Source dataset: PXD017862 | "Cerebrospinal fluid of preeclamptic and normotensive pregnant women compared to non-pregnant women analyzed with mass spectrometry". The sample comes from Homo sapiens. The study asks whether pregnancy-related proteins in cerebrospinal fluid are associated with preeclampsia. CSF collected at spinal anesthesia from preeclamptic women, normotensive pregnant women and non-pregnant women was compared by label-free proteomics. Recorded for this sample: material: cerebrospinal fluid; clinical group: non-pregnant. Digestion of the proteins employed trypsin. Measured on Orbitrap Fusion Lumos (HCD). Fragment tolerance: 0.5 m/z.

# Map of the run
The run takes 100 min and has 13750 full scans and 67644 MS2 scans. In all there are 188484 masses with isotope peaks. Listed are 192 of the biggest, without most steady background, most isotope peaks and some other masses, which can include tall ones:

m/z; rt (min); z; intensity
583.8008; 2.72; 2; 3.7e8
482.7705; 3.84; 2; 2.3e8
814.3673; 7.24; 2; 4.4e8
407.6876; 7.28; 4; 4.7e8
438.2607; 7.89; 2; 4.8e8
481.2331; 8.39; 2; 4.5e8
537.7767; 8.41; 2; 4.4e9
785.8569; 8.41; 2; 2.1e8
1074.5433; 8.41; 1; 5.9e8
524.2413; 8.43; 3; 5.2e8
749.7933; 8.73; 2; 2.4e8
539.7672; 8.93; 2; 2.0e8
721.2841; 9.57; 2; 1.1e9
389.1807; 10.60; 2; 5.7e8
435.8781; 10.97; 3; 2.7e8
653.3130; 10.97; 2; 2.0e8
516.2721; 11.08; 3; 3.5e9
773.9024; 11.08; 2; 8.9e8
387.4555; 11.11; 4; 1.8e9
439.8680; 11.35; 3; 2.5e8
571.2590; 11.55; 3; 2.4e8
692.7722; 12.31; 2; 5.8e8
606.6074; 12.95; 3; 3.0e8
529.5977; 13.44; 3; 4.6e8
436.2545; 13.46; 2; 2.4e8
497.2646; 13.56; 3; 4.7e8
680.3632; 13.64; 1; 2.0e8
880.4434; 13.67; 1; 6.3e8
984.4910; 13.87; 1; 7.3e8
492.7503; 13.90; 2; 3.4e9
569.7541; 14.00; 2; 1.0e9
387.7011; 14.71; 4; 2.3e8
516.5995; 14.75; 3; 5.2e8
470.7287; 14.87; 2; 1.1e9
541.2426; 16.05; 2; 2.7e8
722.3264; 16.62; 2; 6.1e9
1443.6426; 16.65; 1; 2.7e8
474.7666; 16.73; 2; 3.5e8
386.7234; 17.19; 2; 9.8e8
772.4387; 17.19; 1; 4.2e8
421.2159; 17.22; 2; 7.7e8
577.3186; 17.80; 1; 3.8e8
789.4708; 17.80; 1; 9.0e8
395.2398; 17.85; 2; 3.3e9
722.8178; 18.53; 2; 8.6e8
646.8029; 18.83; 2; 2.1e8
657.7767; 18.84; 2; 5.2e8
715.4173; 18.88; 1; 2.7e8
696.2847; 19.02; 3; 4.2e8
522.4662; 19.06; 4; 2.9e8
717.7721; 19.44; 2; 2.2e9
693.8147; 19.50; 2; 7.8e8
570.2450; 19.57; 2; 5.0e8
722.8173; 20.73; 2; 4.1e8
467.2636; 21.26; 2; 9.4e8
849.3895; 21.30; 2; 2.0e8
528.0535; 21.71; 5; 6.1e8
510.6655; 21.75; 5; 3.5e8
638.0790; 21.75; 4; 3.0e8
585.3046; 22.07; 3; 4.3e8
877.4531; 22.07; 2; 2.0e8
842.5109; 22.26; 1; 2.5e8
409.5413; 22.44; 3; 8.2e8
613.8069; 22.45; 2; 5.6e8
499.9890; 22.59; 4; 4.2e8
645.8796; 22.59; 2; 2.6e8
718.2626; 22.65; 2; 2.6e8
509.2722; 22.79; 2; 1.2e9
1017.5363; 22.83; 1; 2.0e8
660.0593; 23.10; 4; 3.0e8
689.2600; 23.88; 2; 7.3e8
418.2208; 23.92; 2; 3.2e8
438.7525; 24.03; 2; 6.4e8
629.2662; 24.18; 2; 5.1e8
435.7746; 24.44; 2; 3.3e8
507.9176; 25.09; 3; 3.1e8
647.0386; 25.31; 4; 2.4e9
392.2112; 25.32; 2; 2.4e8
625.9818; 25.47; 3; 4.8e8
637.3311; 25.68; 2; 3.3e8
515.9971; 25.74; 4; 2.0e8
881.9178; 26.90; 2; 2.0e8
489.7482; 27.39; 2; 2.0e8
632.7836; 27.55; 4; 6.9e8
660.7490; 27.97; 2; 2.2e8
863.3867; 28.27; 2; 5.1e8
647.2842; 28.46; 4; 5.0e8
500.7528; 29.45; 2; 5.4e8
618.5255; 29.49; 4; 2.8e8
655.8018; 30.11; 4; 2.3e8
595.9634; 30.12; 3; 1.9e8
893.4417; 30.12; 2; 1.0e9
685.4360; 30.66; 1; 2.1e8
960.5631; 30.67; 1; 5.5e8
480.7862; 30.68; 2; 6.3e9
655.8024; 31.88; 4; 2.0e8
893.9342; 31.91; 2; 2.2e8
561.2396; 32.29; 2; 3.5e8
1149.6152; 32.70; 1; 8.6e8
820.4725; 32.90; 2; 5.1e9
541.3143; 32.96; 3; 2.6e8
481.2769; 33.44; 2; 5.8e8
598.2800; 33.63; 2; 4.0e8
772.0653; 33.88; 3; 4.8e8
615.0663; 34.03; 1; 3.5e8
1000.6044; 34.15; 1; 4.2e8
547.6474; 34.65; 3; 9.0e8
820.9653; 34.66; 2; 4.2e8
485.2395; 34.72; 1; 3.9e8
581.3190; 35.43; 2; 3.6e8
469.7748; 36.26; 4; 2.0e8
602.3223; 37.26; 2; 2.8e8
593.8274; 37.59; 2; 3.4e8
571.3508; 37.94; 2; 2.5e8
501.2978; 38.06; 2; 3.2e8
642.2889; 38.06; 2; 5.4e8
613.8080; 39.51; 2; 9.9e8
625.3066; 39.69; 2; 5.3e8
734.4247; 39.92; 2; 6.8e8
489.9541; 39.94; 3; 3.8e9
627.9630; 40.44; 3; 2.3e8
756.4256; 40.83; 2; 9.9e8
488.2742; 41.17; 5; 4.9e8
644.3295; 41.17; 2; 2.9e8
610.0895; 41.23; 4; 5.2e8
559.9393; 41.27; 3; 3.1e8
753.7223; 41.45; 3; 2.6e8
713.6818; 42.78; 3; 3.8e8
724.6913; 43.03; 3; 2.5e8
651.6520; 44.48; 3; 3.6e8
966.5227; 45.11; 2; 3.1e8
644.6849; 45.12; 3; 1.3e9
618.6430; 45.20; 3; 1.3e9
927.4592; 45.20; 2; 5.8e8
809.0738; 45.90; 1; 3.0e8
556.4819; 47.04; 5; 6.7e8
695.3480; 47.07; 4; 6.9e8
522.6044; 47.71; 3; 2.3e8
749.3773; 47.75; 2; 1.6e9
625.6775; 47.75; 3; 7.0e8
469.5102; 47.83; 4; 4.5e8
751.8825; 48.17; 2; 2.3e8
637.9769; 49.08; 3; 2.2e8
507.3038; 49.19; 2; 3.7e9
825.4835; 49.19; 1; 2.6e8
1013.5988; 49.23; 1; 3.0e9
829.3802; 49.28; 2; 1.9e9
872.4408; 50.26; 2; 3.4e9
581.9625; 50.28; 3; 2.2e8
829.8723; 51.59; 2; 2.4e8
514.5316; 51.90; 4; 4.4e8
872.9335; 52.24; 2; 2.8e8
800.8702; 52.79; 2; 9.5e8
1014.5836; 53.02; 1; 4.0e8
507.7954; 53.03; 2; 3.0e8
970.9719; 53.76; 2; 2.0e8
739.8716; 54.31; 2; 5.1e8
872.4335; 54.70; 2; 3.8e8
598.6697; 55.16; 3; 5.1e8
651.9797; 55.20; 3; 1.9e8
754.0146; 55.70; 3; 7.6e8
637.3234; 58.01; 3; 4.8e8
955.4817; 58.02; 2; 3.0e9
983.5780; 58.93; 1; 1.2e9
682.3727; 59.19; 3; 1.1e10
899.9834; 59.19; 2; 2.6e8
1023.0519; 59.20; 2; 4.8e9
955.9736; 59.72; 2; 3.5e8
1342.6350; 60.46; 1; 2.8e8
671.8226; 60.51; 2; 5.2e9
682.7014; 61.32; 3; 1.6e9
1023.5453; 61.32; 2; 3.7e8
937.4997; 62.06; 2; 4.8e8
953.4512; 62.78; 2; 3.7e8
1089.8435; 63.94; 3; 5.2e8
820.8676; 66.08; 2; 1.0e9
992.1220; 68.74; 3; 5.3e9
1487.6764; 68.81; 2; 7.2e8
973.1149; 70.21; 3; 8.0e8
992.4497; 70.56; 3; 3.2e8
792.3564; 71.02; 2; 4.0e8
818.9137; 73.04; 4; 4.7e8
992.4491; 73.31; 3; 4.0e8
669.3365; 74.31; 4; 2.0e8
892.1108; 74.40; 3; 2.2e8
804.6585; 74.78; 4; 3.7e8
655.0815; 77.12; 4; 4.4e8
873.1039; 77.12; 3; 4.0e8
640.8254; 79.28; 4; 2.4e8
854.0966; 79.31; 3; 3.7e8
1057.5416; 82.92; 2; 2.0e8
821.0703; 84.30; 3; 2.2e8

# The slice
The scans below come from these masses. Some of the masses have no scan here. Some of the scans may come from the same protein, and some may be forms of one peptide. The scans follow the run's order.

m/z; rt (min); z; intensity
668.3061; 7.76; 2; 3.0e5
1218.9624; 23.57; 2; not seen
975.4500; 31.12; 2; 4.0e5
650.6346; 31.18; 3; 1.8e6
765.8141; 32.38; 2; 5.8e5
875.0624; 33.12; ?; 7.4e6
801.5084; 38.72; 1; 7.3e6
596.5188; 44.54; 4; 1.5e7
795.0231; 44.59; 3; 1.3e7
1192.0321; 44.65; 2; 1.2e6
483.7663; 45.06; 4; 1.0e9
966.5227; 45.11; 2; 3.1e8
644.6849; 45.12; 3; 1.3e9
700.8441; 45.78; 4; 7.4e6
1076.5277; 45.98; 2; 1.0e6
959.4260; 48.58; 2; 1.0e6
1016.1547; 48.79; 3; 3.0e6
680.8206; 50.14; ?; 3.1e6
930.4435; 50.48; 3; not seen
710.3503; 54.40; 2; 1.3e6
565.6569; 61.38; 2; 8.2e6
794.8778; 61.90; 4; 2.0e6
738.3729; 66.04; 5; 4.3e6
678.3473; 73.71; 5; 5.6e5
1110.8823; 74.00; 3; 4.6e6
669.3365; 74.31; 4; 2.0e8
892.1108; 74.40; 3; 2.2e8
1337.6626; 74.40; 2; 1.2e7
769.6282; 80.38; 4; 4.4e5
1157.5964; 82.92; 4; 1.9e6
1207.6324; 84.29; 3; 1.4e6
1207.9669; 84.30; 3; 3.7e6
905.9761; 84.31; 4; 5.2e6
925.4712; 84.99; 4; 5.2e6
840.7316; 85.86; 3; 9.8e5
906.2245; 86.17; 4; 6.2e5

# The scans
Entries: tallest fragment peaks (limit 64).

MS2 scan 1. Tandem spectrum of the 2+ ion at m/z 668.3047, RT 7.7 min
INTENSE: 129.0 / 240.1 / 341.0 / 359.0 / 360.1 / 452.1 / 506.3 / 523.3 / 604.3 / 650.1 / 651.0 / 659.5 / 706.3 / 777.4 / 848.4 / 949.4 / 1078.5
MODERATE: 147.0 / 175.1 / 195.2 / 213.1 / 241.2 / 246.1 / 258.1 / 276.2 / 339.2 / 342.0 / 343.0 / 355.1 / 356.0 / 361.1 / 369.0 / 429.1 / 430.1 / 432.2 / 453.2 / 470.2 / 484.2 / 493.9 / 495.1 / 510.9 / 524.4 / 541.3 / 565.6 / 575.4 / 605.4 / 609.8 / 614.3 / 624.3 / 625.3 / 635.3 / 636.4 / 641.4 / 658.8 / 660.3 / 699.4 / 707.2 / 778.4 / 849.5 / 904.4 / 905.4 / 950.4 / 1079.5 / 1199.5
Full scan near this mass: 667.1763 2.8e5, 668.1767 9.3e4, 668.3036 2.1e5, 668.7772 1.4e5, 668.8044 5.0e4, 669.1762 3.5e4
Fragment matches: 175.1 [y1], 276.2 [y2], 506.3 [y4], 635.3 [y5], 706.3 [y6], 777.4 [y7], 848.4 [y8], 949.4 [y9], 1078.5 [y10], 258.1 [b2], 240.1 [b2-18], 470.2 [b4-18], 541.3 [b5-18], 659.5 [precursor-18^2+], 707.2 [y6 iso1], 778.4 [y7 iso1], 849.5 [y8 iso1], 950.4 [y9 iso1], 1079.5 [y10 iso1]
Peptide matches: {"Q(deam)QETAAAETETR": "fair", "QQ(deam)ETAAAETETR": "speculative"}
Source protein: Neurosecretory protein VGF (VGF, O15240)

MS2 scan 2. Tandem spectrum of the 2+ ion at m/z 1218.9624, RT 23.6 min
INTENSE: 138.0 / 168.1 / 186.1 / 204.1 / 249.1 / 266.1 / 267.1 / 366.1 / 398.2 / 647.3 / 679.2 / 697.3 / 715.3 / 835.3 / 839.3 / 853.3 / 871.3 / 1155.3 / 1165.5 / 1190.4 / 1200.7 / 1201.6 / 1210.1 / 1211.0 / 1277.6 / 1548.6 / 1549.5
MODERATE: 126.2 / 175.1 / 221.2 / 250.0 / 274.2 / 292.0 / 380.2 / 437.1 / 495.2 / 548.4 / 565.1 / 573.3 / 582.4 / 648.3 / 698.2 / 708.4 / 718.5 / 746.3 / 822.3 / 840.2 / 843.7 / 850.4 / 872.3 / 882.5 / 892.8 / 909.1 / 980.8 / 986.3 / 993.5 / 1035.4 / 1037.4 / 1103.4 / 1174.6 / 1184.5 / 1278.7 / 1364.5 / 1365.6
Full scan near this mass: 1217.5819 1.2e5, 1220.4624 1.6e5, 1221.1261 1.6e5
Fragment matches: 175.1 [y1], 437.1 [y3], 565.1 [y4], 679.2 [y5], 839.3 [y6], 1103.4 [y8], 1190.4 [y9], 1277.6 [y10], 1364.5 [y11], 1548.6 [y13], 267.1 [b2], 398.2 [b3], 715.3 [b6], 986.3 [b9], 718.5 [b14^2+], 822.3 [y6-17], 249.1 [b2-18], 380.2 [b3-18], 495.2 [b4-18], 697.3 [b6-18], 871.3 [b8-18], 1210.1 [precursor-18^2+], 840.2 [y6 iso1], 1278.7 [y10 iso1], 1365.6 [y11 iso1], 1549.5 [y13 iso1]
Peptide matches: {"Q(deam)HMDSDSSPSSSSTYC(cam)NQMMR": "firm"}
Source protein: Ribonuclease pancreatic (RNASE1, P07998)

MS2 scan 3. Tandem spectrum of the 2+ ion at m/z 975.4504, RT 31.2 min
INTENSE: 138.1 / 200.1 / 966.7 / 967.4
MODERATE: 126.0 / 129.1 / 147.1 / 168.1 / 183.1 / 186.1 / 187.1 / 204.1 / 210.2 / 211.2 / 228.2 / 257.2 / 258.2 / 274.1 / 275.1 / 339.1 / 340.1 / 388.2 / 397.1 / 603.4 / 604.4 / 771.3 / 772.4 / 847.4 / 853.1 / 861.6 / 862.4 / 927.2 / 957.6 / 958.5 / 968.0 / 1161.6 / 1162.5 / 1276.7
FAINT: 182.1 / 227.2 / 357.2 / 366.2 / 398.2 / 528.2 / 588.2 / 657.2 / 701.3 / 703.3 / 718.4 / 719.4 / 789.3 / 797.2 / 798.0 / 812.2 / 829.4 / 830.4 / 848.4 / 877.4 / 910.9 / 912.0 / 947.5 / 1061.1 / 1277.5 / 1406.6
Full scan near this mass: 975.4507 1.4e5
Fragment matches: 147.1 [y1], 275.1 [y2], 388.2 [y3], 719.4 [y6], 847.4 [y7], 1161.6 [y9], 1276.7 [y10], 703.3 [y11^2+], 797.2 [y13^2+], 862.4 [y14^2+], 228.2 [b2], 357.2 [b3], 789.3 [b7], 129.1 [y1-18], 258.2 [y2-17], 701.3 [y6-18], 958.5 [y8-17], 210.2 [b2-18], 339.1 [b3-18], 397.1 [b4-17], 528.2 [b5-17], 657.2 [b6-17], 771.3 [b7-18], 200.1 [a2], 947.5 [a8], 829.4 [y7-18 or b14-18^2+], 966.7 [precursor-18^2+], 967.4 [precursor-17^2+], 398.2 [b4-17 iso1], 848.4 [y7 iso1], 1162.5 [y9 iso1], 1277.5 [y10 iso1]
Peptide matches: {"QVEGMEDWKQDSQ(deam)LQK": "good"}
Source protein: Zinc-alpha-2-glycoprotein (AZGP1, P25311)

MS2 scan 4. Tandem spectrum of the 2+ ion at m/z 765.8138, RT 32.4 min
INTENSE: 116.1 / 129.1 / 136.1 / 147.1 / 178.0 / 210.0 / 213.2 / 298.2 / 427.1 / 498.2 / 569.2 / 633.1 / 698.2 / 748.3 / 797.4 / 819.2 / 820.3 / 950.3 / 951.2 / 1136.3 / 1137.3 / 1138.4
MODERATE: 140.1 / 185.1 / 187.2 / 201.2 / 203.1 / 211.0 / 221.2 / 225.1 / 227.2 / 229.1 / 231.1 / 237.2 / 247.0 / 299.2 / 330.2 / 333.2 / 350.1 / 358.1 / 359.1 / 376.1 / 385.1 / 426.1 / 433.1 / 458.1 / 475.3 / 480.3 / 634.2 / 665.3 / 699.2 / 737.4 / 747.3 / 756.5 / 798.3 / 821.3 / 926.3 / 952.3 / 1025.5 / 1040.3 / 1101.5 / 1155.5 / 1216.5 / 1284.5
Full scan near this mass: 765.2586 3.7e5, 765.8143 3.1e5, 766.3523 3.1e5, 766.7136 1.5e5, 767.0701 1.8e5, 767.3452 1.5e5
Fragment matches: 116.1 [y1], 247.0 [y2], 376.1 [y3], 225.1 [b2], 385.1 [b3], 498.2 [b4], 569.2 [b5], 698.2 [b6], 797.4 [b7], 926.3 [b8], 1040.3 [b9], 1155.5 [b10], 1284.5 [b11], 229.1 [y2-18], 358.1 [y3-18], 480.3 [b4-18], 699.2 [b6 iso1], 798.3 [b7 iso1]
Peptide matches: {"SHC(cam)IAEVENDEMP": "firm"}
Source protein: Albumin (ALB, P02768)

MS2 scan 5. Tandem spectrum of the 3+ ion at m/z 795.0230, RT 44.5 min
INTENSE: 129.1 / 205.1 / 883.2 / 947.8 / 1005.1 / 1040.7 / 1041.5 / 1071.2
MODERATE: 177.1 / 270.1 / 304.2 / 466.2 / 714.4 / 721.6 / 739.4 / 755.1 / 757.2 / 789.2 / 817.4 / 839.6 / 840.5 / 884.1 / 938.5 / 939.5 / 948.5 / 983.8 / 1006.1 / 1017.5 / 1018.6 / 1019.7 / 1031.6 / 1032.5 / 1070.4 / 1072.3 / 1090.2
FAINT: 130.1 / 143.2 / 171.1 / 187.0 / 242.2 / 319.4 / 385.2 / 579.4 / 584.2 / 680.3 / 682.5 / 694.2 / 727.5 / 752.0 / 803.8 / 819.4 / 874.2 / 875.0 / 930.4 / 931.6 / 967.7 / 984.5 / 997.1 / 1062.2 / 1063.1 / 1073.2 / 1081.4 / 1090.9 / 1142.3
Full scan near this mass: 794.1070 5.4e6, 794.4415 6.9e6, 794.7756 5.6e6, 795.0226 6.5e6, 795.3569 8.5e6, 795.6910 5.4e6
Fragment matches: 319.4 [y3], 466.2 [y4], 579.4 [y5], 680.3 [y6], 817.4 [y7], 930.4 [y8], 1017.5 [y9], 682.5 [y12^2+], 739.4 [y13^2+], 803.8 [y14^2+], 839.6 [y15^2+], 883.2 [y16^2+], 947.8 [y17^2+], 1005.1 [y18^2+], 1040.7 [y19^2+], 694.2 [y19^3+], 1090.2 [y20^2+], 205.1 [b2], 304.2 [b3], 727.5 [b14^2+], 129.1 [y1-18], 938.5 [y17-18^2+], 1031.6 [y19-18^2+], 187.0 [b2-18], 177.1 [a2], 789.2 [precursor-18^3+]
Peptide matches: {"TCVADESAENCDKSLHTLFGDK": "firm"}
Source protein: Albumin (ALB, P02768)

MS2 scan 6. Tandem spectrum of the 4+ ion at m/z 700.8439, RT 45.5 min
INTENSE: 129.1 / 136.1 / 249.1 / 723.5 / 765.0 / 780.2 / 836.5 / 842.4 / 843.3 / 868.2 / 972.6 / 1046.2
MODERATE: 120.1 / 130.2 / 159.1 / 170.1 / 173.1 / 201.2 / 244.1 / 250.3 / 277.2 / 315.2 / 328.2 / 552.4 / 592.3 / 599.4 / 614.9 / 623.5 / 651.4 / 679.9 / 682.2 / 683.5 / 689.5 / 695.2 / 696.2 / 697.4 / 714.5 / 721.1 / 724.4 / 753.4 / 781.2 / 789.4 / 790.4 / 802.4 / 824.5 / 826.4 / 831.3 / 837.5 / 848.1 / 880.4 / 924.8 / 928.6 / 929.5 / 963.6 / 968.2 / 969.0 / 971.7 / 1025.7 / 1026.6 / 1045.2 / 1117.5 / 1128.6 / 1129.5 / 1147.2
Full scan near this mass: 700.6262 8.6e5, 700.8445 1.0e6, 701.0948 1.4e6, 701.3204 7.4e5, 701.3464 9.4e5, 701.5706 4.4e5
Fragment matches: 599.4 [y5], 824.5 [y14^2+], 868.2 [y15^2+], 924.8 [y16^2+], 968.2 [y17^2+], 1025.7 [y18^2+], 765.0 [y20^3+], 277.2 [b2], 614.9 [b16^3+], 129.1 [y1-18], 249.1 [a2], 842.4 [y22^3+ or b22^3+], 136.1 [imm. Y]
Peptide matches: {"YICENQDSISSKLKECCEKPLLEK": "firm"}
Source protein: Albumin (ALB, P02768)

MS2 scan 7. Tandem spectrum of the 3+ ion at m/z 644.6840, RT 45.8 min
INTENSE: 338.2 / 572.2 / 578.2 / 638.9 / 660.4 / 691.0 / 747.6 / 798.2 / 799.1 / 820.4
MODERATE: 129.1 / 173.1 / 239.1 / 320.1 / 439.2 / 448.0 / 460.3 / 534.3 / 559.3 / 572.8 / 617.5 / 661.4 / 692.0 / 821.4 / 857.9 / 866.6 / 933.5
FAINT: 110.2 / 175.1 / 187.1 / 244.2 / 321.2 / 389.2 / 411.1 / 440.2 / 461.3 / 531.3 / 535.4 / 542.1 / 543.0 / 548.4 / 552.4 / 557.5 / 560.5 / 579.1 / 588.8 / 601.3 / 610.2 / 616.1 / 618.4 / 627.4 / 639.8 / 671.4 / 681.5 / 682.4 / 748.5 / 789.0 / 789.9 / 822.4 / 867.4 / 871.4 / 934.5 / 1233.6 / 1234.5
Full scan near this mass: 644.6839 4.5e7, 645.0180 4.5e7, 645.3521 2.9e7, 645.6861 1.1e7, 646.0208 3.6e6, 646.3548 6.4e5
Fragment matches: 175.1 [y1], 389.2 [y3], 460.3 [y4], 559.3 [y5], 660.4 [y6], 820.4 [y7], 933.5 [y8], 531.3 [y9^2+], 588.8 [y10^2+], 1233.6 [y11], 617.5 [y11^2+], 691.0 [y12^2+], 747.6 [y13^2+], 798.2 [y14^2+], 866.6 [y15^2+], 578.2 [y15^3+], 338.2 [b3], 439.2 [b4], 552.4 [b5], 871.4 [b8], 789.0 [y14-18^2+], 320.1 [b3-18], 534.3 [b5-18], 173.1 [a2], 671.4 [a6], 857.9 [y15-17^2+ or y15-18^2+], 638.9 [precursor-18^3+], 110.2 [imm. H], 440.2 [b4 iso1], 461.3 [y4 iso1], 661.4 [y6 iso1], 821.4 [y7 iso1], 934.5 [y8 iso1]
Peptide matches: {"SLHTLFGDKLC(cam)TVATLR": "firm"}
Source protein: Albumin (ALB, P02768)

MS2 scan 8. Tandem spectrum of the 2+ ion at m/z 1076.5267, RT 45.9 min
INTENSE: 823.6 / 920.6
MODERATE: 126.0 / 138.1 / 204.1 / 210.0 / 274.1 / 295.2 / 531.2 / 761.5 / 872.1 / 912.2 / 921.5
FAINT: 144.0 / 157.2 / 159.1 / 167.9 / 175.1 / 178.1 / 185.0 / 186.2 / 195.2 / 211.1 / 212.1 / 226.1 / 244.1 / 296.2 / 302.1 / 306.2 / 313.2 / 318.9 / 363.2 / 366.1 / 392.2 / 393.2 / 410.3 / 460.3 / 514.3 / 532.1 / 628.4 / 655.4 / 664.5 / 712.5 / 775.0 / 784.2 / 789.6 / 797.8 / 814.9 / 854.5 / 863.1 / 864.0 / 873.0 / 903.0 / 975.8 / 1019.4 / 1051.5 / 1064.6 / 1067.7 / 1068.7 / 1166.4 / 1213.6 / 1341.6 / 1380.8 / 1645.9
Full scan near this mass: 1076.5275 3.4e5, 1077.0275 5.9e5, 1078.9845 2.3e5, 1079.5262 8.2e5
Fragment matches: 531.2 [y4], 1380.8 [y12], 775.0 [y14^2+], 1645.9 [y15], 823.6 [y15^2+], 872.1 [y16^2+], 920.6 [y17^2+], 185.0 [b2], 313.2 [b3], 410.3 [b4], 302.1 [y2-17], 514.3 [y4-17], 975.8 [y18-18^2+], 295.2 [b3-18], 392.2 [b4-18], 157.2 [a2], 1067.7 [precursor-18^2+], 159.1 [imm. W], 532.1 [y4 iso1]
Peptide matches: {"SPQPPPPAPAPARDELPDWN": "good"}
Source protein: Neurosecretory protein VGF (VGF, O15240)

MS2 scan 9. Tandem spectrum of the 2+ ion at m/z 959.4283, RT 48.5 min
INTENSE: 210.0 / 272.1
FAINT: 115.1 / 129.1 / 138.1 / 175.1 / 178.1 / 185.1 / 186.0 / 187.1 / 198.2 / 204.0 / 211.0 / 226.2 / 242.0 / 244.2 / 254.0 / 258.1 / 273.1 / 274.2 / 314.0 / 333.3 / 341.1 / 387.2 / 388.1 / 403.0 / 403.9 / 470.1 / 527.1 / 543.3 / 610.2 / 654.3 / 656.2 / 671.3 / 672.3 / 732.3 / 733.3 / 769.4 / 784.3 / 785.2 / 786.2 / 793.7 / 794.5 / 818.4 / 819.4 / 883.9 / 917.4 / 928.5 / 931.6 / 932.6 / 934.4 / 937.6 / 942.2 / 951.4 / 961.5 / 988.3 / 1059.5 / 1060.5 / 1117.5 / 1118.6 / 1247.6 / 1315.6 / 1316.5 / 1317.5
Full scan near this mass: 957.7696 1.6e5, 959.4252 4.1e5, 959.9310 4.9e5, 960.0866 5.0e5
Fragment matches: 272.1 [y2], 387.2 [y3], 543.3 [y5], 671.3 [y6], 818.4 [y7], 931.6 [y8], 1060.5 [y9], 1117.5 [y10], 1247.6 [b11], 254.0 [y2-18], 185.1 [b2-18], 186.0 [b2-17], 314.0 [b3-18], 784.3 [b7-17], 819.4 [y7 iso1], 932.6 [y8 iso1], 1118.6 [y10 iso1]
Peptide matches: {"N(deam)SEPQDEGELFQGVDPR": "fair", "NSEPQ(deam)DEGELFQGVDPR": "speculative"}
Source protein: Neurosecretory protein VGF (VGF, O15240)

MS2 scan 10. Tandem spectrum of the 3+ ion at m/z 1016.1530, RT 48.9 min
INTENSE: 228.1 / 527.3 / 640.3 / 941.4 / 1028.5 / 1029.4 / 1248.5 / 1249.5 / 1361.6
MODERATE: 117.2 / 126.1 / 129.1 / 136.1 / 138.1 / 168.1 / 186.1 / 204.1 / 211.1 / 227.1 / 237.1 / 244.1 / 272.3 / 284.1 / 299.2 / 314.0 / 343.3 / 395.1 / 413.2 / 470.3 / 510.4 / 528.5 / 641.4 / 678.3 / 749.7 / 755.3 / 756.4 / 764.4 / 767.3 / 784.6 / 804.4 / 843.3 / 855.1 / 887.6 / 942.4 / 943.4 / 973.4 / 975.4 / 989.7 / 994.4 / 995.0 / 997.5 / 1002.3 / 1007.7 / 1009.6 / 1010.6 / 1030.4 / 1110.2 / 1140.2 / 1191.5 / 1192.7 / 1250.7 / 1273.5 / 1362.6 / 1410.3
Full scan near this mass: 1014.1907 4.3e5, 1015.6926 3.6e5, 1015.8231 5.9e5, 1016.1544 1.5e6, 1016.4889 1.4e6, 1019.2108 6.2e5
Fragment matches: 272.3 [y2], 343.3 [y3], 527.3 [y5], 640.3 [y6], 755.3 [y7], 941.4 [y9], 1028.5 [y10], 1191.5 [y11], 1248.5 [y12], 1361.6 [y13], 887.6 [y17^2+], 228.1 [b2], 299.2 [b3], 804.4 [b7], 749.7 [b14^2+], 1009.6 [b19^2+], 413.2 [y4-17], 211.1 [b2-17], 843.3 [b8-18 or b16^2+], 136.1 [imm. Y], 528.5 [y5 iso1], 641.4 [y6 iso1], 756.4 [y7 iso1], 942.4 [y9 iso1], 1029.4 [y10 iso1], 1192.7 [y11 iso1], 1249.5 [y12 iso1], 1362.6 [y13 iso1]
Peptide matches: {"VQAENDFGKGPEPESVIGYSGEDLPSAPR picked at isotope +1": "tentative", "VQAEN(deam)DFGKGPEPESVIGYSGEDLPSAPR": "speculative"}
Source protein: a variant or close relative of Neurofascin (NFASC, O94856)

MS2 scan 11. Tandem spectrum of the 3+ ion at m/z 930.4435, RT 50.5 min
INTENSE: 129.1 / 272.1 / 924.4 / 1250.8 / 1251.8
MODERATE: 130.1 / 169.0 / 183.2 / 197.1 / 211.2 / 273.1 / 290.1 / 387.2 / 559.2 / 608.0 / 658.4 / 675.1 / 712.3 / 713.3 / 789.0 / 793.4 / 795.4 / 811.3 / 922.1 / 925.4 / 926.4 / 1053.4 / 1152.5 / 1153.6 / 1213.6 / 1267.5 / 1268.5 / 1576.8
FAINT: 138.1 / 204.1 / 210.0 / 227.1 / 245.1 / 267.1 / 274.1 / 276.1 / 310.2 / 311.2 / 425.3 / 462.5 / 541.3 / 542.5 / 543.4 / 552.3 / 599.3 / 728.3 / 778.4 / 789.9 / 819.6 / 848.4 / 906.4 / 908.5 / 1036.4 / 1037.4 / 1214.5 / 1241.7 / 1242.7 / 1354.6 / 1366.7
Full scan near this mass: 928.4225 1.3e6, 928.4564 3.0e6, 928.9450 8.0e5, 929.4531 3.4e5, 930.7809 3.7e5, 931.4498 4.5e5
Fragment matches: nothing assigned
Peptide matches: unidentified

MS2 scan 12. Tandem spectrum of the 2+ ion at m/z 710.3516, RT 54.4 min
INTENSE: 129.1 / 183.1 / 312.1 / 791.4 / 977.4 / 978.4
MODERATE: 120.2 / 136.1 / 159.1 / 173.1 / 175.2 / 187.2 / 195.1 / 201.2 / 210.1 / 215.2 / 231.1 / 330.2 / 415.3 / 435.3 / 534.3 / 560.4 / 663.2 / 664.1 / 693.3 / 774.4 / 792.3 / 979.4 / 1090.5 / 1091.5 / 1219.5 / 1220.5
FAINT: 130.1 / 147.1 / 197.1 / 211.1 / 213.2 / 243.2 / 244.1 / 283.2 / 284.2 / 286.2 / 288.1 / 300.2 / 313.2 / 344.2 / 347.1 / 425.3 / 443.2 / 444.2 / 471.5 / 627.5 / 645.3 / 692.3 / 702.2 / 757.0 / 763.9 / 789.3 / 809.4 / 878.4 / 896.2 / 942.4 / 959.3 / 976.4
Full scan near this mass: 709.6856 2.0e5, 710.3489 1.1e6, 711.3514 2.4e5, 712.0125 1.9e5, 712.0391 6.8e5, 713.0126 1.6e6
Fragment matches: 175.2 [y1], 435.3 [y3], 534.3 [y4], 663.2 [y5], 791.4 [y6], 977.4 [y7], 1090.5 [y8], 1219.5 [y9], 201.2 [b2], 330.2 [b3], 443.2 [b4], 286.2 [y2-18], 645.3 [y5-18], 774.4 [y6-17], 959.3 [y7-18], 183.1 [b2-18], 312.1 [b3-18], 425.3 [b4-18], 173.1 [a2], 415.3 [a4], 159.1 [imm. W], 664.1 [y5 iso1], 792.3 [y6 iso1], 978.4 [y7 iso1], 1091.5 [y8 iso1], 1220.5 [y9 iso1]
Peptide matches: {"VTEIWQEVMQ(deam)R": "good"}
Source protein: Extracellular superoxide dismutase [Cu-Zn] (SOD3, P08294)

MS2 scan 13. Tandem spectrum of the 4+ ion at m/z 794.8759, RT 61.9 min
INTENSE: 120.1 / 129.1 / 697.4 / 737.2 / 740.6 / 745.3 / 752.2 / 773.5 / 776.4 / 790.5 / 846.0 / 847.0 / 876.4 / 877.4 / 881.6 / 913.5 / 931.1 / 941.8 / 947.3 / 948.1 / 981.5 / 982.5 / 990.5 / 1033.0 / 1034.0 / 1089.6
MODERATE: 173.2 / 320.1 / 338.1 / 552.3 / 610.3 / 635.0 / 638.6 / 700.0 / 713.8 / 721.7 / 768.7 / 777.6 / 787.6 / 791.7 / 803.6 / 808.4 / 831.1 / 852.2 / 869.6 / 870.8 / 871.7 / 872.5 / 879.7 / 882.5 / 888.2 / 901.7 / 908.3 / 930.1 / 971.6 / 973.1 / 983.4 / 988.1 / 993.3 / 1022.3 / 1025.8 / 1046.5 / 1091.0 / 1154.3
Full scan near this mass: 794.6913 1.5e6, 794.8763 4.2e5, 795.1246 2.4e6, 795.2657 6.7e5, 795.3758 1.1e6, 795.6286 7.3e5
Fragment matches: 610.3 [y6], 846.0 [y15^2+], 881.6 [y16^2+], 931.1 [y17^2+], 981.5 [y18^2+], 1033.0 [y19^2+], 1089.6 [y20^2+], 913.5 [y25^3+], 947.3 [y26^3+], 338.1 [b3], 552.3 [b5], 1154.3 [b21^2+], 129.1 [y1-18], 852.2 [y8-18], 872.5 [y16-18^2+], 173.2 [a2], 971.6 [a9], 790.5 [precursor-18^4+], 120.1 [imm. F]
Peptide matches: {"SLHTLFGDKLCTVATLRETYGEMADCCAK": "firm"}
Source protein: Albumin (ALB, P02768)

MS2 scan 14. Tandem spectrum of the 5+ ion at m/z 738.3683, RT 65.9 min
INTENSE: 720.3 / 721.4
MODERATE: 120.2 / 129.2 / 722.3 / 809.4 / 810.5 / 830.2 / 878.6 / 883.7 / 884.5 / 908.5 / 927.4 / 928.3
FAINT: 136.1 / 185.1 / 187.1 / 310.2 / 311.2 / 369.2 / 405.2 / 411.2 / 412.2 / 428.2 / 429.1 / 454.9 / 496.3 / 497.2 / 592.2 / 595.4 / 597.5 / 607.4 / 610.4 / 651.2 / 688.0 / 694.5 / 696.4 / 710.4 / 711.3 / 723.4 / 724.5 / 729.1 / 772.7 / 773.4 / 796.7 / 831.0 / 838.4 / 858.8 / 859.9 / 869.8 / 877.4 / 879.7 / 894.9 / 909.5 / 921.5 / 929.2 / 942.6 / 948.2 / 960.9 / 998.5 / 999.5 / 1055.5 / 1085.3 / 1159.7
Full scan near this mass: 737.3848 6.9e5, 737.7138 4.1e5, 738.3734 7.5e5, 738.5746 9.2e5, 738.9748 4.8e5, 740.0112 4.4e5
Fragment matches: 651.2 [y5], 927.4 [y7], 1055.5 [y8], 592.2 [y9^2+], 1085.3 [y17^2+], 796.7 [y19^3+], 883.7 [y21^3+], 369.2 [b3], 595.4 [b5], 694.5 [b6], 809.4 [b7], 405.2 [b7^2+], 908.5 [b8], 454.9 [b8^2+], 878.6 [b22^3+], 773.4 [y18^3+ or y12^2+], 120.2 [imm. F], 136.1 [imm. Y], 810.5 [b7 iso1], 909.5 [b8 iso1], 928.3 [y7 iso1]
Peptide matches: {"LVRPEVDVMC(cam)TAFHDN(deam)EETFLKKYLYEIAR": "tentative", "LVRPEVDVMC(cam)TAFHDNEETFLKKYLYEIAR picked at isotope +1": "speculative"}
Source protein: Albumin (ALB, P02768), if the peptide is right

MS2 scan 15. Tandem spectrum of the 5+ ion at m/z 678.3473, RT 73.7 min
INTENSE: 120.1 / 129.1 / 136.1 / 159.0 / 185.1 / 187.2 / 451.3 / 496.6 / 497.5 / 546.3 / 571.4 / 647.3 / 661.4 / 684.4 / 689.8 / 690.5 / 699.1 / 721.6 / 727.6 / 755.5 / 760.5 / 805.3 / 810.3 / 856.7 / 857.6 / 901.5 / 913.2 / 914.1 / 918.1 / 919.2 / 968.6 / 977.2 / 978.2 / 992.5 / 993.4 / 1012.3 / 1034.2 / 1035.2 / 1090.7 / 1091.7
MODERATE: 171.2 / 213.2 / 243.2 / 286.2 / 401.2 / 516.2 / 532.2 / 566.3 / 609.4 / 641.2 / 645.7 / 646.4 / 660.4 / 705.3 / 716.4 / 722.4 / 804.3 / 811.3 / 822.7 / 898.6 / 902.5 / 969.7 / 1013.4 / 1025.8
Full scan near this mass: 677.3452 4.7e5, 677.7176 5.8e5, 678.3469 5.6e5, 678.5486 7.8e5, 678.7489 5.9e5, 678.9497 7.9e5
Fragment matches: 705.3 [y6], 804.3 [y7], 901.5 [y8], 699.1 [y12^2+], 856.7 [y15^2+], 913.2 [y16^2+], 609.4 [y16^3+], 977.2 [y17^2+], 1034.2 [y18^2+], 1090.7 [y19^2+], 727.6 [y19^3+], 822.7 [y22^3+], 532.2 [b5], 647.3 [b6], 810.3 [b7], 129.1 [y1-18], 136.1 [imm. Y], 811.3 [b7 iso1], 902.5 [y8 iso1]
Peptide matches: {"MPCAEDYLSVVLNQLCVLHEKTPVSDRVTK": "firm"}
Source protein: Albumin (ALB, P02768)

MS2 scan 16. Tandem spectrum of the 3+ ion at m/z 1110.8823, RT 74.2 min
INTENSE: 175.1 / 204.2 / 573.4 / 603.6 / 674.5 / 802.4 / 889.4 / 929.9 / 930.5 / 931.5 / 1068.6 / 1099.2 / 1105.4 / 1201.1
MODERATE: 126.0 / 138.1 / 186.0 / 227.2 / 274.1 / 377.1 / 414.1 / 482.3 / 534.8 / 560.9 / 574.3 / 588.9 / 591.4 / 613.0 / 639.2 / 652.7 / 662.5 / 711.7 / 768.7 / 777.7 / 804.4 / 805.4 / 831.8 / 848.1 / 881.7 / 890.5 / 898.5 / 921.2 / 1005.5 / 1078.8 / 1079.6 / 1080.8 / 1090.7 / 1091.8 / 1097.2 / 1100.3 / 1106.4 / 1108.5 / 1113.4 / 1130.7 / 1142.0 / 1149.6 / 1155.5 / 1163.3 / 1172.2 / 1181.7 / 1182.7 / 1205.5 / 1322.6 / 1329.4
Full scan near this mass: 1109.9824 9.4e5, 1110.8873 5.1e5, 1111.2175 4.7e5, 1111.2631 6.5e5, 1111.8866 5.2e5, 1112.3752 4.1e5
Fragment matches: 175.1 [y1], 377.1 [y3], 573.4 [y5], 674.5 [y6], 802.4 [y7], 931.5 [y8], 1068.6 [y9], 534.8 [y9^2+], 1181.7 [y10], 591.4 [y10^2+], 929.9 [y24^3+], 1322.6 [b11], 889.4 [b15^2+], 1329.4 [b22^2+], 1205.5 [b10-18], 1108.5 [a9], 1005.5 [b8-18 or y17^2+], 574.3 [y5 iso1]
Peptide matches: {"RMPC(cam)AEDYLSVVLNQ(deam)LC(cam)VLHEKTPVSDR": "tentative", "R(cit)MPC(cam)AEDYLSVVLNQLC(cam)VLHEKTPVSDR": "speculative", "RMPC(cam)AEDYLSVVLN(deam)QLC(cam)VLHEKTPVSDR": "speculative", "RMPC(cam)AEDYLSVVLNQLC(cam)VLHEKTPVSDR picked at isotope +1": "speculative"}
Source protein: Albumin (ALB, P02768)

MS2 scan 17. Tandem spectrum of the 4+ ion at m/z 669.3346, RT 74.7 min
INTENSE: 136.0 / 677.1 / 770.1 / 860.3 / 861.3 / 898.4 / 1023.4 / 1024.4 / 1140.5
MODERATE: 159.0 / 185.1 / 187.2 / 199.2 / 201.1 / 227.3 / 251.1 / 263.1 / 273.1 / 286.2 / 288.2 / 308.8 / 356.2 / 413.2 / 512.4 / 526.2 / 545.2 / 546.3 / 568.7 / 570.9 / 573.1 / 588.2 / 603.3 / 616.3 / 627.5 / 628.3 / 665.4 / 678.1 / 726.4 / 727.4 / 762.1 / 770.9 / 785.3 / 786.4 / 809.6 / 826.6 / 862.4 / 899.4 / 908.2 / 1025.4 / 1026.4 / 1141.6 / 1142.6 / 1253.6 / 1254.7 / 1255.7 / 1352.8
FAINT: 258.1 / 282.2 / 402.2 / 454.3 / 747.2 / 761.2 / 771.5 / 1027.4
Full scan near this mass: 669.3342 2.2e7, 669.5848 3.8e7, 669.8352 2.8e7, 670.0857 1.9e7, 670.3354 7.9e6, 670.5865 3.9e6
Fragment matches: 413.2 [y3], 526.2 [y4], 785.3 [y6], 898.4 [y7], 1026.4 [y8], 1140.5 [y9], 570.9 [y9^2+], 1253.6 [y10], 627.5 [y10^2+], 1352.8 [y11], 677.1 [y11^2+], 726.4 [y12^2+], 770.1 [y13^2+], 826.6 [y14^2+], 908.2 [y15^2+], 288.2 [b2], 545.2 [b4], 273.1 [b4^2+], 616.3 [b5], 308.8 [b5^2+], 860.3 [b7], 1023.4 [b8], 512.4 [b8^2+], 568.7 [b9^2+], 258.1 [y2-18], 588.2 [a5], 136.0 [imm. Y], 546.3 [b4 iso1], 786.4 [y6 iso1], 861.3 [b7 iso1], 899.4 [y7 iso1], 1024.4 [b8 iso1], 1027.4 [y8 iso1], 1141.6 [y9 iso1], 1254.7 [y10 iso1]
Peptide matches: {"RMPC(cam)AEDYLSVVLNQLC(cam)VLHEK": "firm"}
Source protein: Albumin (ALB, P02768)

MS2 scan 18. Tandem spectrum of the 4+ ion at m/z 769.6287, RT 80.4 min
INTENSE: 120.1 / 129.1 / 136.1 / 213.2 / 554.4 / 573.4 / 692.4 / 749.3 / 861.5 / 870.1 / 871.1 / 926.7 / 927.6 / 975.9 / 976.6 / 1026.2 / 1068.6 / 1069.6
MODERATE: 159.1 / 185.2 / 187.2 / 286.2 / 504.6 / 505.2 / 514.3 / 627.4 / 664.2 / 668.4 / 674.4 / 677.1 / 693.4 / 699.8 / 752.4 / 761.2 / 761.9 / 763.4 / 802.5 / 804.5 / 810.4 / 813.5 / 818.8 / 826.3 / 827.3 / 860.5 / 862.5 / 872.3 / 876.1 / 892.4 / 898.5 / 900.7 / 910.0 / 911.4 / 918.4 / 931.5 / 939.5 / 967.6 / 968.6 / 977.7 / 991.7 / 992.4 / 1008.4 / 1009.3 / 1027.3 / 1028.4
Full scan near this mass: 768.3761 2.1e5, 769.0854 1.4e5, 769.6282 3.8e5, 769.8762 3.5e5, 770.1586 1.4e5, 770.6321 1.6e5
Fragment matches: 573.4 [y5], 674.4 [y6], 802.5 [y7], 931.5 [y8], 1068.6 [y9], 692.4 [y12^2+], 749.3 [y13^2+], 870.1 [y15^2+], 926.7 [y16^2+], 975.9 [y17^2+], 826.3 [b7], 898.5 [b16^2+], 900.7 [b24^3+], 1008.4 [b9-18], 120.1 [a1], 911.4 [a8], 136.1 [imm. Y], 1009.3 [b9-18 iso1]
Peptide matches: {"M(ox)PCAEDYLSVVLNQLCVLHEKTPVSDR": "fair", "MP(ox)CAEDYLSVVLNQLCVLHEKTPVSDR": "speculative"}
Source protein: Albumin (ALB, P02768)

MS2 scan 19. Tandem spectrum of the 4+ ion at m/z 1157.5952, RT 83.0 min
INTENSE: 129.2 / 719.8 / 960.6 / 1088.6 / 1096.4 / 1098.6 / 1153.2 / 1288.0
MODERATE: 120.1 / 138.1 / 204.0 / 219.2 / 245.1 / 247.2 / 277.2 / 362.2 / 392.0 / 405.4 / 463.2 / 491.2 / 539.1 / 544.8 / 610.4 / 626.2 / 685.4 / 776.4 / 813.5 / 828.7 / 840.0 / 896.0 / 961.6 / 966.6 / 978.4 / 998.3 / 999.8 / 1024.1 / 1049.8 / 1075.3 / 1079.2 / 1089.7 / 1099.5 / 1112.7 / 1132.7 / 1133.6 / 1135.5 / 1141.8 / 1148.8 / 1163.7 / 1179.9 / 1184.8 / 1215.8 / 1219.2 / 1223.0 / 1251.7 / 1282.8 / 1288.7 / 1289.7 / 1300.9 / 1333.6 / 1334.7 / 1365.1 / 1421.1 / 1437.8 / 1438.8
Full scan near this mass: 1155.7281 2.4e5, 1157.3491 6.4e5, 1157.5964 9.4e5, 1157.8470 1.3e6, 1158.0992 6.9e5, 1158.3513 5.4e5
Fragment matches: 685.4 [y6], 813.5 [y7], 960.6 [y8], 1088.6 [y9], 544.8 [y9^2+], 1251.7 [y10], 1437.8 [y12], 719.8 [y12^2+], 1179.9 [y19^2+], 1300.9 [y21^2+], 1365.1 [y22^2+], 1421.1 [y23^2+], 1098.6 [y27^3+], 1141.8 [y28^3+], 1184.8 [y29^3+], 1288.0 [y32^3+], 247.2 [b2], 362.2 [b3], 491.2 [b4], 1333.6 [b11], 219.2 [a2], 463.2 [a4], 1153.2 [precursor-18^4+], 120.1 [imm. F], 961.6 [y8 iso1], 1089.7 [y9 iso1], 1334.7 [b11 iso1], 1438.8 [y12 iso1]
Peptide matches: {"VFDEFKPLVEEPQNLIKQNC(cam)ELFEQ(deam)LGEYKFQNALLVR picked at isotope +1": "tentative", "VFDEFKPLVEEPQ(deam)NLIKQNC(cam)ELFEQLGEYKFQNALLVR picked at isotope +1": "speculative"}
Source protein: Albumin (ALB, P02768), if the peptide is right

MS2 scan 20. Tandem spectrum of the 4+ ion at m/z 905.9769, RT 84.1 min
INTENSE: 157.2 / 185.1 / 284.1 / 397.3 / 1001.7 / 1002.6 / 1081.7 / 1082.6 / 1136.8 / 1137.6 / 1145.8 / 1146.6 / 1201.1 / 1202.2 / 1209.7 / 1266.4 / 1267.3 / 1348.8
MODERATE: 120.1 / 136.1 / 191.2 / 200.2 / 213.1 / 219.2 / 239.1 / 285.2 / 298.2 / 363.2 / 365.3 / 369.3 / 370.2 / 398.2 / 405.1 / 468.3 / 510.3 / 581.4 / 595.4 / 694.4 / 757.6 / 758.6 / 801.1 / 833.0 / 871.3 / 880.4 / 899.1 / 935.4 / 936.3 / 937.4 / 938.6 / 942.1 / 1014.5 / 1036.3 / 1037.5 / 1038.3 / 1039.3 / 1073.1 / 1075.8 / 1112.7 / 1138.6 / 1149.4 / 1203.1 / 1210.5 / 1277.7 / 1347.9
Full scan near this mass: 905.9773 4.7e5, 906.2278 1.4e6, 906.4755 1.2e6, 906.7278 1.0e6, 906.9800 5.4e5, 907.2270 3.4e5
Fragment matches: 365.3 [y3], 595.4 [y5], 298.2 [y5^2+], 694.4 [y6], 1149.4 [y10], 1277.7 [y11], 757.6 [y13^2+], 1001.7 [y17^2+], 1081.7 [y18^2+], 1145.8 [y19^2+], 1209.7 [y20^2+], 1266.4 [y21^2+], 1347.9 [y22^2+], 899.1 [y22^3+], 1014.5 [y25^3+], 1075.8 [y27^3+], 185.1 [b2], 284.1 [b3], 397.3 [b4], 510.3 [b5], 581.4 [b6], 200.2 [y2-18], 157.2 [a2], 369.3 [a4], 120.1 [imm. F], 136.1 [imm. Y], 398.2 [b4 iso1]
Peptide matches: {"ALVLIAFAQYLQQC(cam)PFEDHVKLVNEVTEFAK": "firm"}
Source protein: Albumin (ALB, P02768)

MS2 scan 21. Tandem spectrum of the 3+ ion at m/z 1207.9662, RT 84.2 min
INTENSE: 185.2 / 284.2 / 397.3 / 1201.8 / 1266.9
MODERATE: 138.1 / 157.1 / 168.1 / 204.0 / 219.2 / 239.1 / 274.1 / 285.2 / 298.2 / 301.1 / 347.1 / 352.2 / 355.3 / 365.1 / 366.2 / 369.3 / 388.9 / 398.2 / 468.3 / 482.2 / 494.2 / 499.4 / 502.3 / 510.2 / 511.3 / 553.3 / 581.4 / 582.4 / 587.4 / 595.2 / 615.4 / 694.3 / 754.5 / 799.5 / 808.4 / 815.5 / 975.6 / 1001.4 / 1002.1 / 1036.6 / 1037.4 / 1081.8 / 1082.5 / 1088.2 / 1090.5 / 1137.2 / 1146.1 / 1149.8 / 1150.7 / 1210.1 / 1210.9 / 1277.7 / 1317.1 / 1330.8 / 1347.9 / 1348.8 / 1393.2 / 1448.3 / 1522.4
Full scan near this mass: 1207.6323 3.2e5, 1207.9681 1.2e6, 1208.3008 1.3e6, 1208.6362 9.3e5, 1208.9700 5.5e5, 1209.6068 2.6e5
Fragment matches: 365.1 [y3], 494.2 [y4], 595.2 [y5], 298.2 [y5^2+], 694.3 [y6], 1036.6 [y9], 1277.7 [y11], 1001.4 [y17^2+], 1081.8 [y18^2+], 1210.1 [y20^2+], 1347.9 [y22^2+], 185.2 [b2], 284.2 [b3], 397.3 [b4], 581.4 [b6], 799.5 [b8], 1090.5 [b10], 157.1 [a2], 369.3 [a4], 1201.8 [precursor-18^3+], 398.2 [b4 iso1]
Peptide matches: {"ALVLIAFAQYLQQC(cam)PFEDHVKLVNEVTEFAK picked at isotope +1": "tentative", "ALVLIAFAQYLQQ(deam)C(cam)PFEDHVKLVNEVTEFAK": "speculative", "ALVLIAFAQYLQQC(cam)PFEDHVKLVN(deam)EVTEFAK": "speculative"}
Source protein: Albumin (ALB, P02768), if the peptide is right

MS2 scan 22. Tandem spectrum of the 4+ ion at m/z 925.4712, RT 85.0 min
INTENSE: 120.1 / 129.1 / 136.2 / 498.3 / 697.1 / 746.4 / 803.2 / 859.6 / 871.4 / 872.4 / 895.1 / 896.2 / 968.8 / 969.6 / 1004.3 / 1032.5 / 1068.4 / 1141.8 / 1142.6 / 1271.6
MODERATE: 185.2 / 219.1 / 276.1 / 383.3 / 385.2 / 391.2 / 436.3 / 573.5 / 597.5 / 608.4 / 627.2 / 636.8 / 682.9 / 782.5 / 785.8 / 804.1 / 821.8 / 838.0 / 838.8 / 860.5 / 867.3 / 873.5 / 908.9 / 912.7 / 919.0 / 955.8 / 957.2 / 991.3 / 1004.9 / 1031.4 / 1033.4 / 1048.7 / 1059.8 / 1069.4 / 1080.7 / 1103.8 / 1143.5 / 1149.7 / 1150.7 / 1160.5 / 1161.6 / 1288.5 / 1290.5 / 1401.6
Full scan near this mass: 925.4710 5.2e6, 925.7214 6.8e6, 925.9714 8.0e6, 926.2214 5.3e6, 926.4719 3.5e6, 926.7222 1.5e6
Fragment matches: 383.3 [y3], 498.3 [y4], 627.2 [y5], 871.4 [y7], 436.3 [y7^2+], 1031.4 [y8], 1160.5 [y9], 1288.5 [y10], 1401.6 [y11], 955.8 [y15^2+], 991.3 [y16^2+], 276.1 [b2], 391.2 [b3], 697.1 [b12^2+], 746.4 [b13^2+], 803.2 [b14^2+], 859.6 [b15^2+], 573.5 [b15^3+], 895.1 [b16^2+], 968.8 [b17^2+], 1004.3 [b18^2+], 1068.4 [b19^2+], 1149.7 [b20^2+], 129.1 [y1-18], 120.1 [imm. F], 136.2 [imm. Y]
Peptide matches: {"FKDLGEENFKALVLIAFAQYLQQ(deam)C(cam)PFEDHVK": "good", "FKDLGEENFKALVLIAFAQYLQ(deam)QC(cam)PFEDHVK": "speculative"}
Source protein: Albumin (ALB, P02768)

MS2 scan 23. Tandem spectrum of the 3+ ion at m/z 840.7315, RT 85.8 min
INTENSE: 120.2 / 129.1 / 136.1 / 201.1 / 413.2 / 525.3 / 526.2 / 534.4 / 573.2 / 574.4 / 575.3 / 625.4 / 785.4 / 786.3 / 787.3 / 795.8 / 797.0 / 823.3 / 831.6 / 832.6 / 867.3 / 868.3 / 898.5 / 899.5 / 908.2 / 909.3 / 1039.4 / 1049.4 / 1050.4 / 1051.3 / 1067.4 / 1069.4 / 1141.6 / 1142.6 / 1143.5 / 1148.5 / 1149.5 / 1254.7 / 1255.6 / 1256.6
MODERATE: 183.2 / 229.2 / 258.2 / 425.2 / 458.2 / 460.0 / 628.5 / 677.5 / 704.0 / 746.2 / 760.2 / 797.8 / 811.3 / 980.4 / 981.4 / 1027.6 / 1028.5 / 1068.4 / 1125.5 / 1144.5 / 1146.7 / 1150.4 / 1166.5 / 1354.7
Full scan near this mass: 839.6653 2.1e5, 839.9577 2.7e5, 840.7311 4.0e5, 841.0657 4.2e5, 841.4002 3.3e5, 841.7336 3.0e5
Relative to scan 17, the neutral mass is about 154.14 Da lighter. Recurring here: that scan's y3, y4, y6 and y7.
Fragment matches: 413.2 [y3], 526.2 [y4], 625.4 [y5], 785.4 [y6], 898.5 [y7], 1027.6 [y8], 1142.6 [y9], 1255.6 [y10], 628.5 [y10^2+], 1354.7 [y11], 909.3 [y15^2+], 1146.7 [y19^2+], 229.2 [b2], 867.3 [b7], 980.4 [b8], 1067.4 [b9], 1166.5 [b10], 868.3 [b15^2+], 129.1 [y1-18], 258.2 [y2-18], 1125.5 [y9-17], 1049.4 [b9-18], 201.1 [a2], 136.1 [imm. Y], 1050.4 [b9-18 iso1], 1068.4 [b9 iso1], 1143.5 [y9 iso1], 1256.6 [y10 iso1]
Peptide matches: {"MPC(cam)AEDYLSVVLN(deam)Q(deam)LC(cam)VLHEK": "good"}
Source protein: Albumin (ALB, P02768)

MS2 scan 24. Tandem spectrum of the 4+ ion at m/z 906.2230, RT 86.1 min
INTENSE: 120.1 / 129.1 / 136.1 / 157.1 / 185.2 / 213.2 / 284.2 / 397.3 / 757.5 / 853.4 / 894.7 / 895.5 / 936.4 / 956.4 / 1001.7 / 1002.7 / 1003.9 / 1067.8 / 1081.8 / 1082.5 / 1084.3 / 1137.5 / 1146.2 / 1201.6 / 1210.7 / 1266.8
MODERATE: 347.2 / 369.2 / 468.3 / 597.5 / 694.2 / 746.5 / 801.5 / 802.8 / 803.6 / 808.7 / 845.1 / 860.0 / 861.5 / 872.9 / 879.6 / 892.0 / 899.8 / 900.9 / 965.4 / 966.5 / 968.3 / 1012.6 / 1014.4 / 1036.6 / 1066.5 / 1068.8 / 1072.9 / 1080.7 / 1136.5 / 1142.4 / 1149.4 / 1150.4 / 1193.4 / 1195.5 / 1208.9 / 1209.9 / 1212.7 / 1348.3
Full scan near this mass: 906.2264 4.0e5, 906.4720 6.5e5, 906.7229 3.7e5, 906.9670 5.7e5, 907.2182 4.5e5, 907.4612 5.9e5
Relative to scan 20, this peptide measures about 0.98 Da heavier. The peaks in common include scan 20's b4, y6, y13^2+, y17^2+, y18^2+, y19^2+, y21^2+ and y22^2+.
Fragment matches: 694.2 [y6], 1036.6 [y9], 757.5 [y13^2+], 879.6 [y15^2+], 1001.7 [y17^2+], 1081.8 [y18^2+], 1146.2 [y19^2+], 1266.8 [y21^2+], 845.1 [y21^3+], 1348.3 [y22^2+], 185.2 [b2], 284.2 [b3], 397.3 [b4], 129.1 [y1-18], 347.2 [y3-18], 157.1 [a2], 120.1 [imm. F], 136.1 [imm. Y]
Peptide matches: {"ALVLIAFAQYLQQ(deam)C(cam)PFEDHVKLVNEVTEFAK": "fair", "ALVLIAFAQYLQ(deam)QC(cam)PFEDHVKLVNEVTEFAK": "speculative"}
Source protein: Albumin (ALB, P02768)

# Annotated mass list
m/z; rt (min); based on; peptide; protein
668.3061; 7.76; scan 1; Q(deam)QETAAAETETR (site uncertain); VGF
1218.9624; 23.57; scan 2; Q(deam)HMDSDSSPSSSSTYC(cam)NQMMR; RNASE1
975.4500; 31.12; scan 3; QVEGMEDWKQDSQ(deam)LQK; AZGP1
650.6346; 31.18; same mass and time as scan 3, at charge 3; QVEGMEDWKQDSQ(deam)LQK; AZGP1
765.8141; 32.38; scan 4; SHC(cam)IAEVENDEMP; ALB
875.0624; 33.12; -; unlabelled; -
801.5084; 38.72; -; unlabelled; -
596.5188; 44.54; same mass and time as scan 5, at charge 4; TCVADESAENCDKSLHTLFGDK; ALB
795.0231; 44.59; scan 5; TCVADESAENCDKSLHTLFGDK; ALB
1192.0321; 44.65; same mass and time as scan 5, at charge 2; TCVADESAENCDKSLHTLFGDK; ALB
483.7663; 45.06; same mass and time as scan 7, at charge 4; SLHTLFGDKLC(cam)TVATLR; ALB
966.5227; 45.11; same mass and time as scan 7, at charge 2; SLHTLFGDKLC(cam)TVATLR; ALB
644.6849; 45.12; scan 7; SLHTLFGDKLC(cam)TVATLR; ALB
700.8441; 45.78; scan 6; YICENQDSISSKLKECCEKPLLEK; ALB
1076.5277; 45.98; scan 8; SPQPPPPAPAPARDELPDWN; VGF
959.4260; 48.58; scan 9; N(deam)SEPQDEGELFQGVDPR (site uncertain); VGF
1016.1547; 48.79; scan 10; VQAENDFGKGPEPESVIGYSGEDLPSAPR picked at isotope +1 (uncertain); a variant or close relative of NFASC
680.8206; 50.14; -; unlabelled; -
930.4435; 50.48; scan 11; unlabelled; -
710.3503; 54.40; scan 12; VTEIWQEVMQ(deam)R; SOD3
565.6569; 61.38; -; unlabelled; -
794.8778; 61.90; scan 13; SLHTLFGDKLCTVATLRETYGEMADCCAK; ALB
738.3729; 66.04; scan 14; LVRPEVDVMC(cam)TAFHDN(deam)EETFLKKYLYEIAR (uncertain); ALB, if the peptide is right
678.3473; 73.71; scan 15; MPCAEDYLSVVLNQLCVLHEKTPVSDRVTK; ALB
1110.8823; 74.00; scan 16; RMPC(cam)AEDYLSVVLNQ(deam)LC(cam)VLHEKTPVSDR (modification uncertain); ALB
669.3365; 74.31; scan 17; RMPC(cam)AEDYLSVVLNQLC(cam)VLHEK; ALB
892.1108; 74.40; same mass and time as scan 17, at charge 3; RMPC(cam)AEDYLSVVLNQLC(cam)VLHEK; ALB
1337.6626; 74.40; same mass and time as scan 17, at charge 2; RMPC(cam)AEDYLSVVLNQLC(cam)VLHEK; ALB
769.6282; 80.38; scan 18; M(ox)PCAEDYLSVVLNQLCVLHEKTPVSDR (site uncertain); ALB
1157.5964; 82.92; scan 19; VFDEFKPLVEEPQNLIKQNC(cam)ELFEQ(deam)LGEYKFQNALLVR picked at isotope +1 (uncertain); ALB, if the peptide is right
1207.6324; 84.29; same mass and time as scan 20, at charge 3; ALVLIAFAQYLQQC(cam)PFEDHVKLVNEVTEFAK; ALB
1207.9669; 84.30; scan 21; ALVLIAFAQYLQQC(cam)PFEDHVKLVNEVTEFAK picked at isotope +1 (uncertain); ALB, if the peptide is right
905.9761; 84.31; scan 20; ALVLIAFAQYLQQC(cam)PFEDHVKLVNEVTEFAK; ALB
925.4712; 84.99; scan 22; FKDLGEENFKALVLIAFAQYLQQ(deam)C(cam)PFEDHVK (site uncertain); ALB
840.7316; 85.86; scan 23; MPC(cam)AEDYLSVVLN(deam)Q(deam)LC(cam)VLHEK; ALB
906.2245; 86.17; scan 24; ALVLIAFAQYLQQ(deam)C(cam)PFEDHVKLVNEVTEFAK (site uncertain); ALB

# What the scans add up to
- Scans 1, 8 and 9: 3 peptides of Neurosecretory protein VGF (VGF, O15240). These scans cover residues 64-80, 177-188 and 505-524 of its 615 residues.
- Scans 4, 5, 6, 7, 13, 15, 16, 17, 18, 20, 22, 23 and 24: 12 peptides of Albumin (ALB, P02768). These scans cover residues 35-117, 287-323 and 469-499 of its 609 residues. Scans 14, 19 and 21 may belong here too.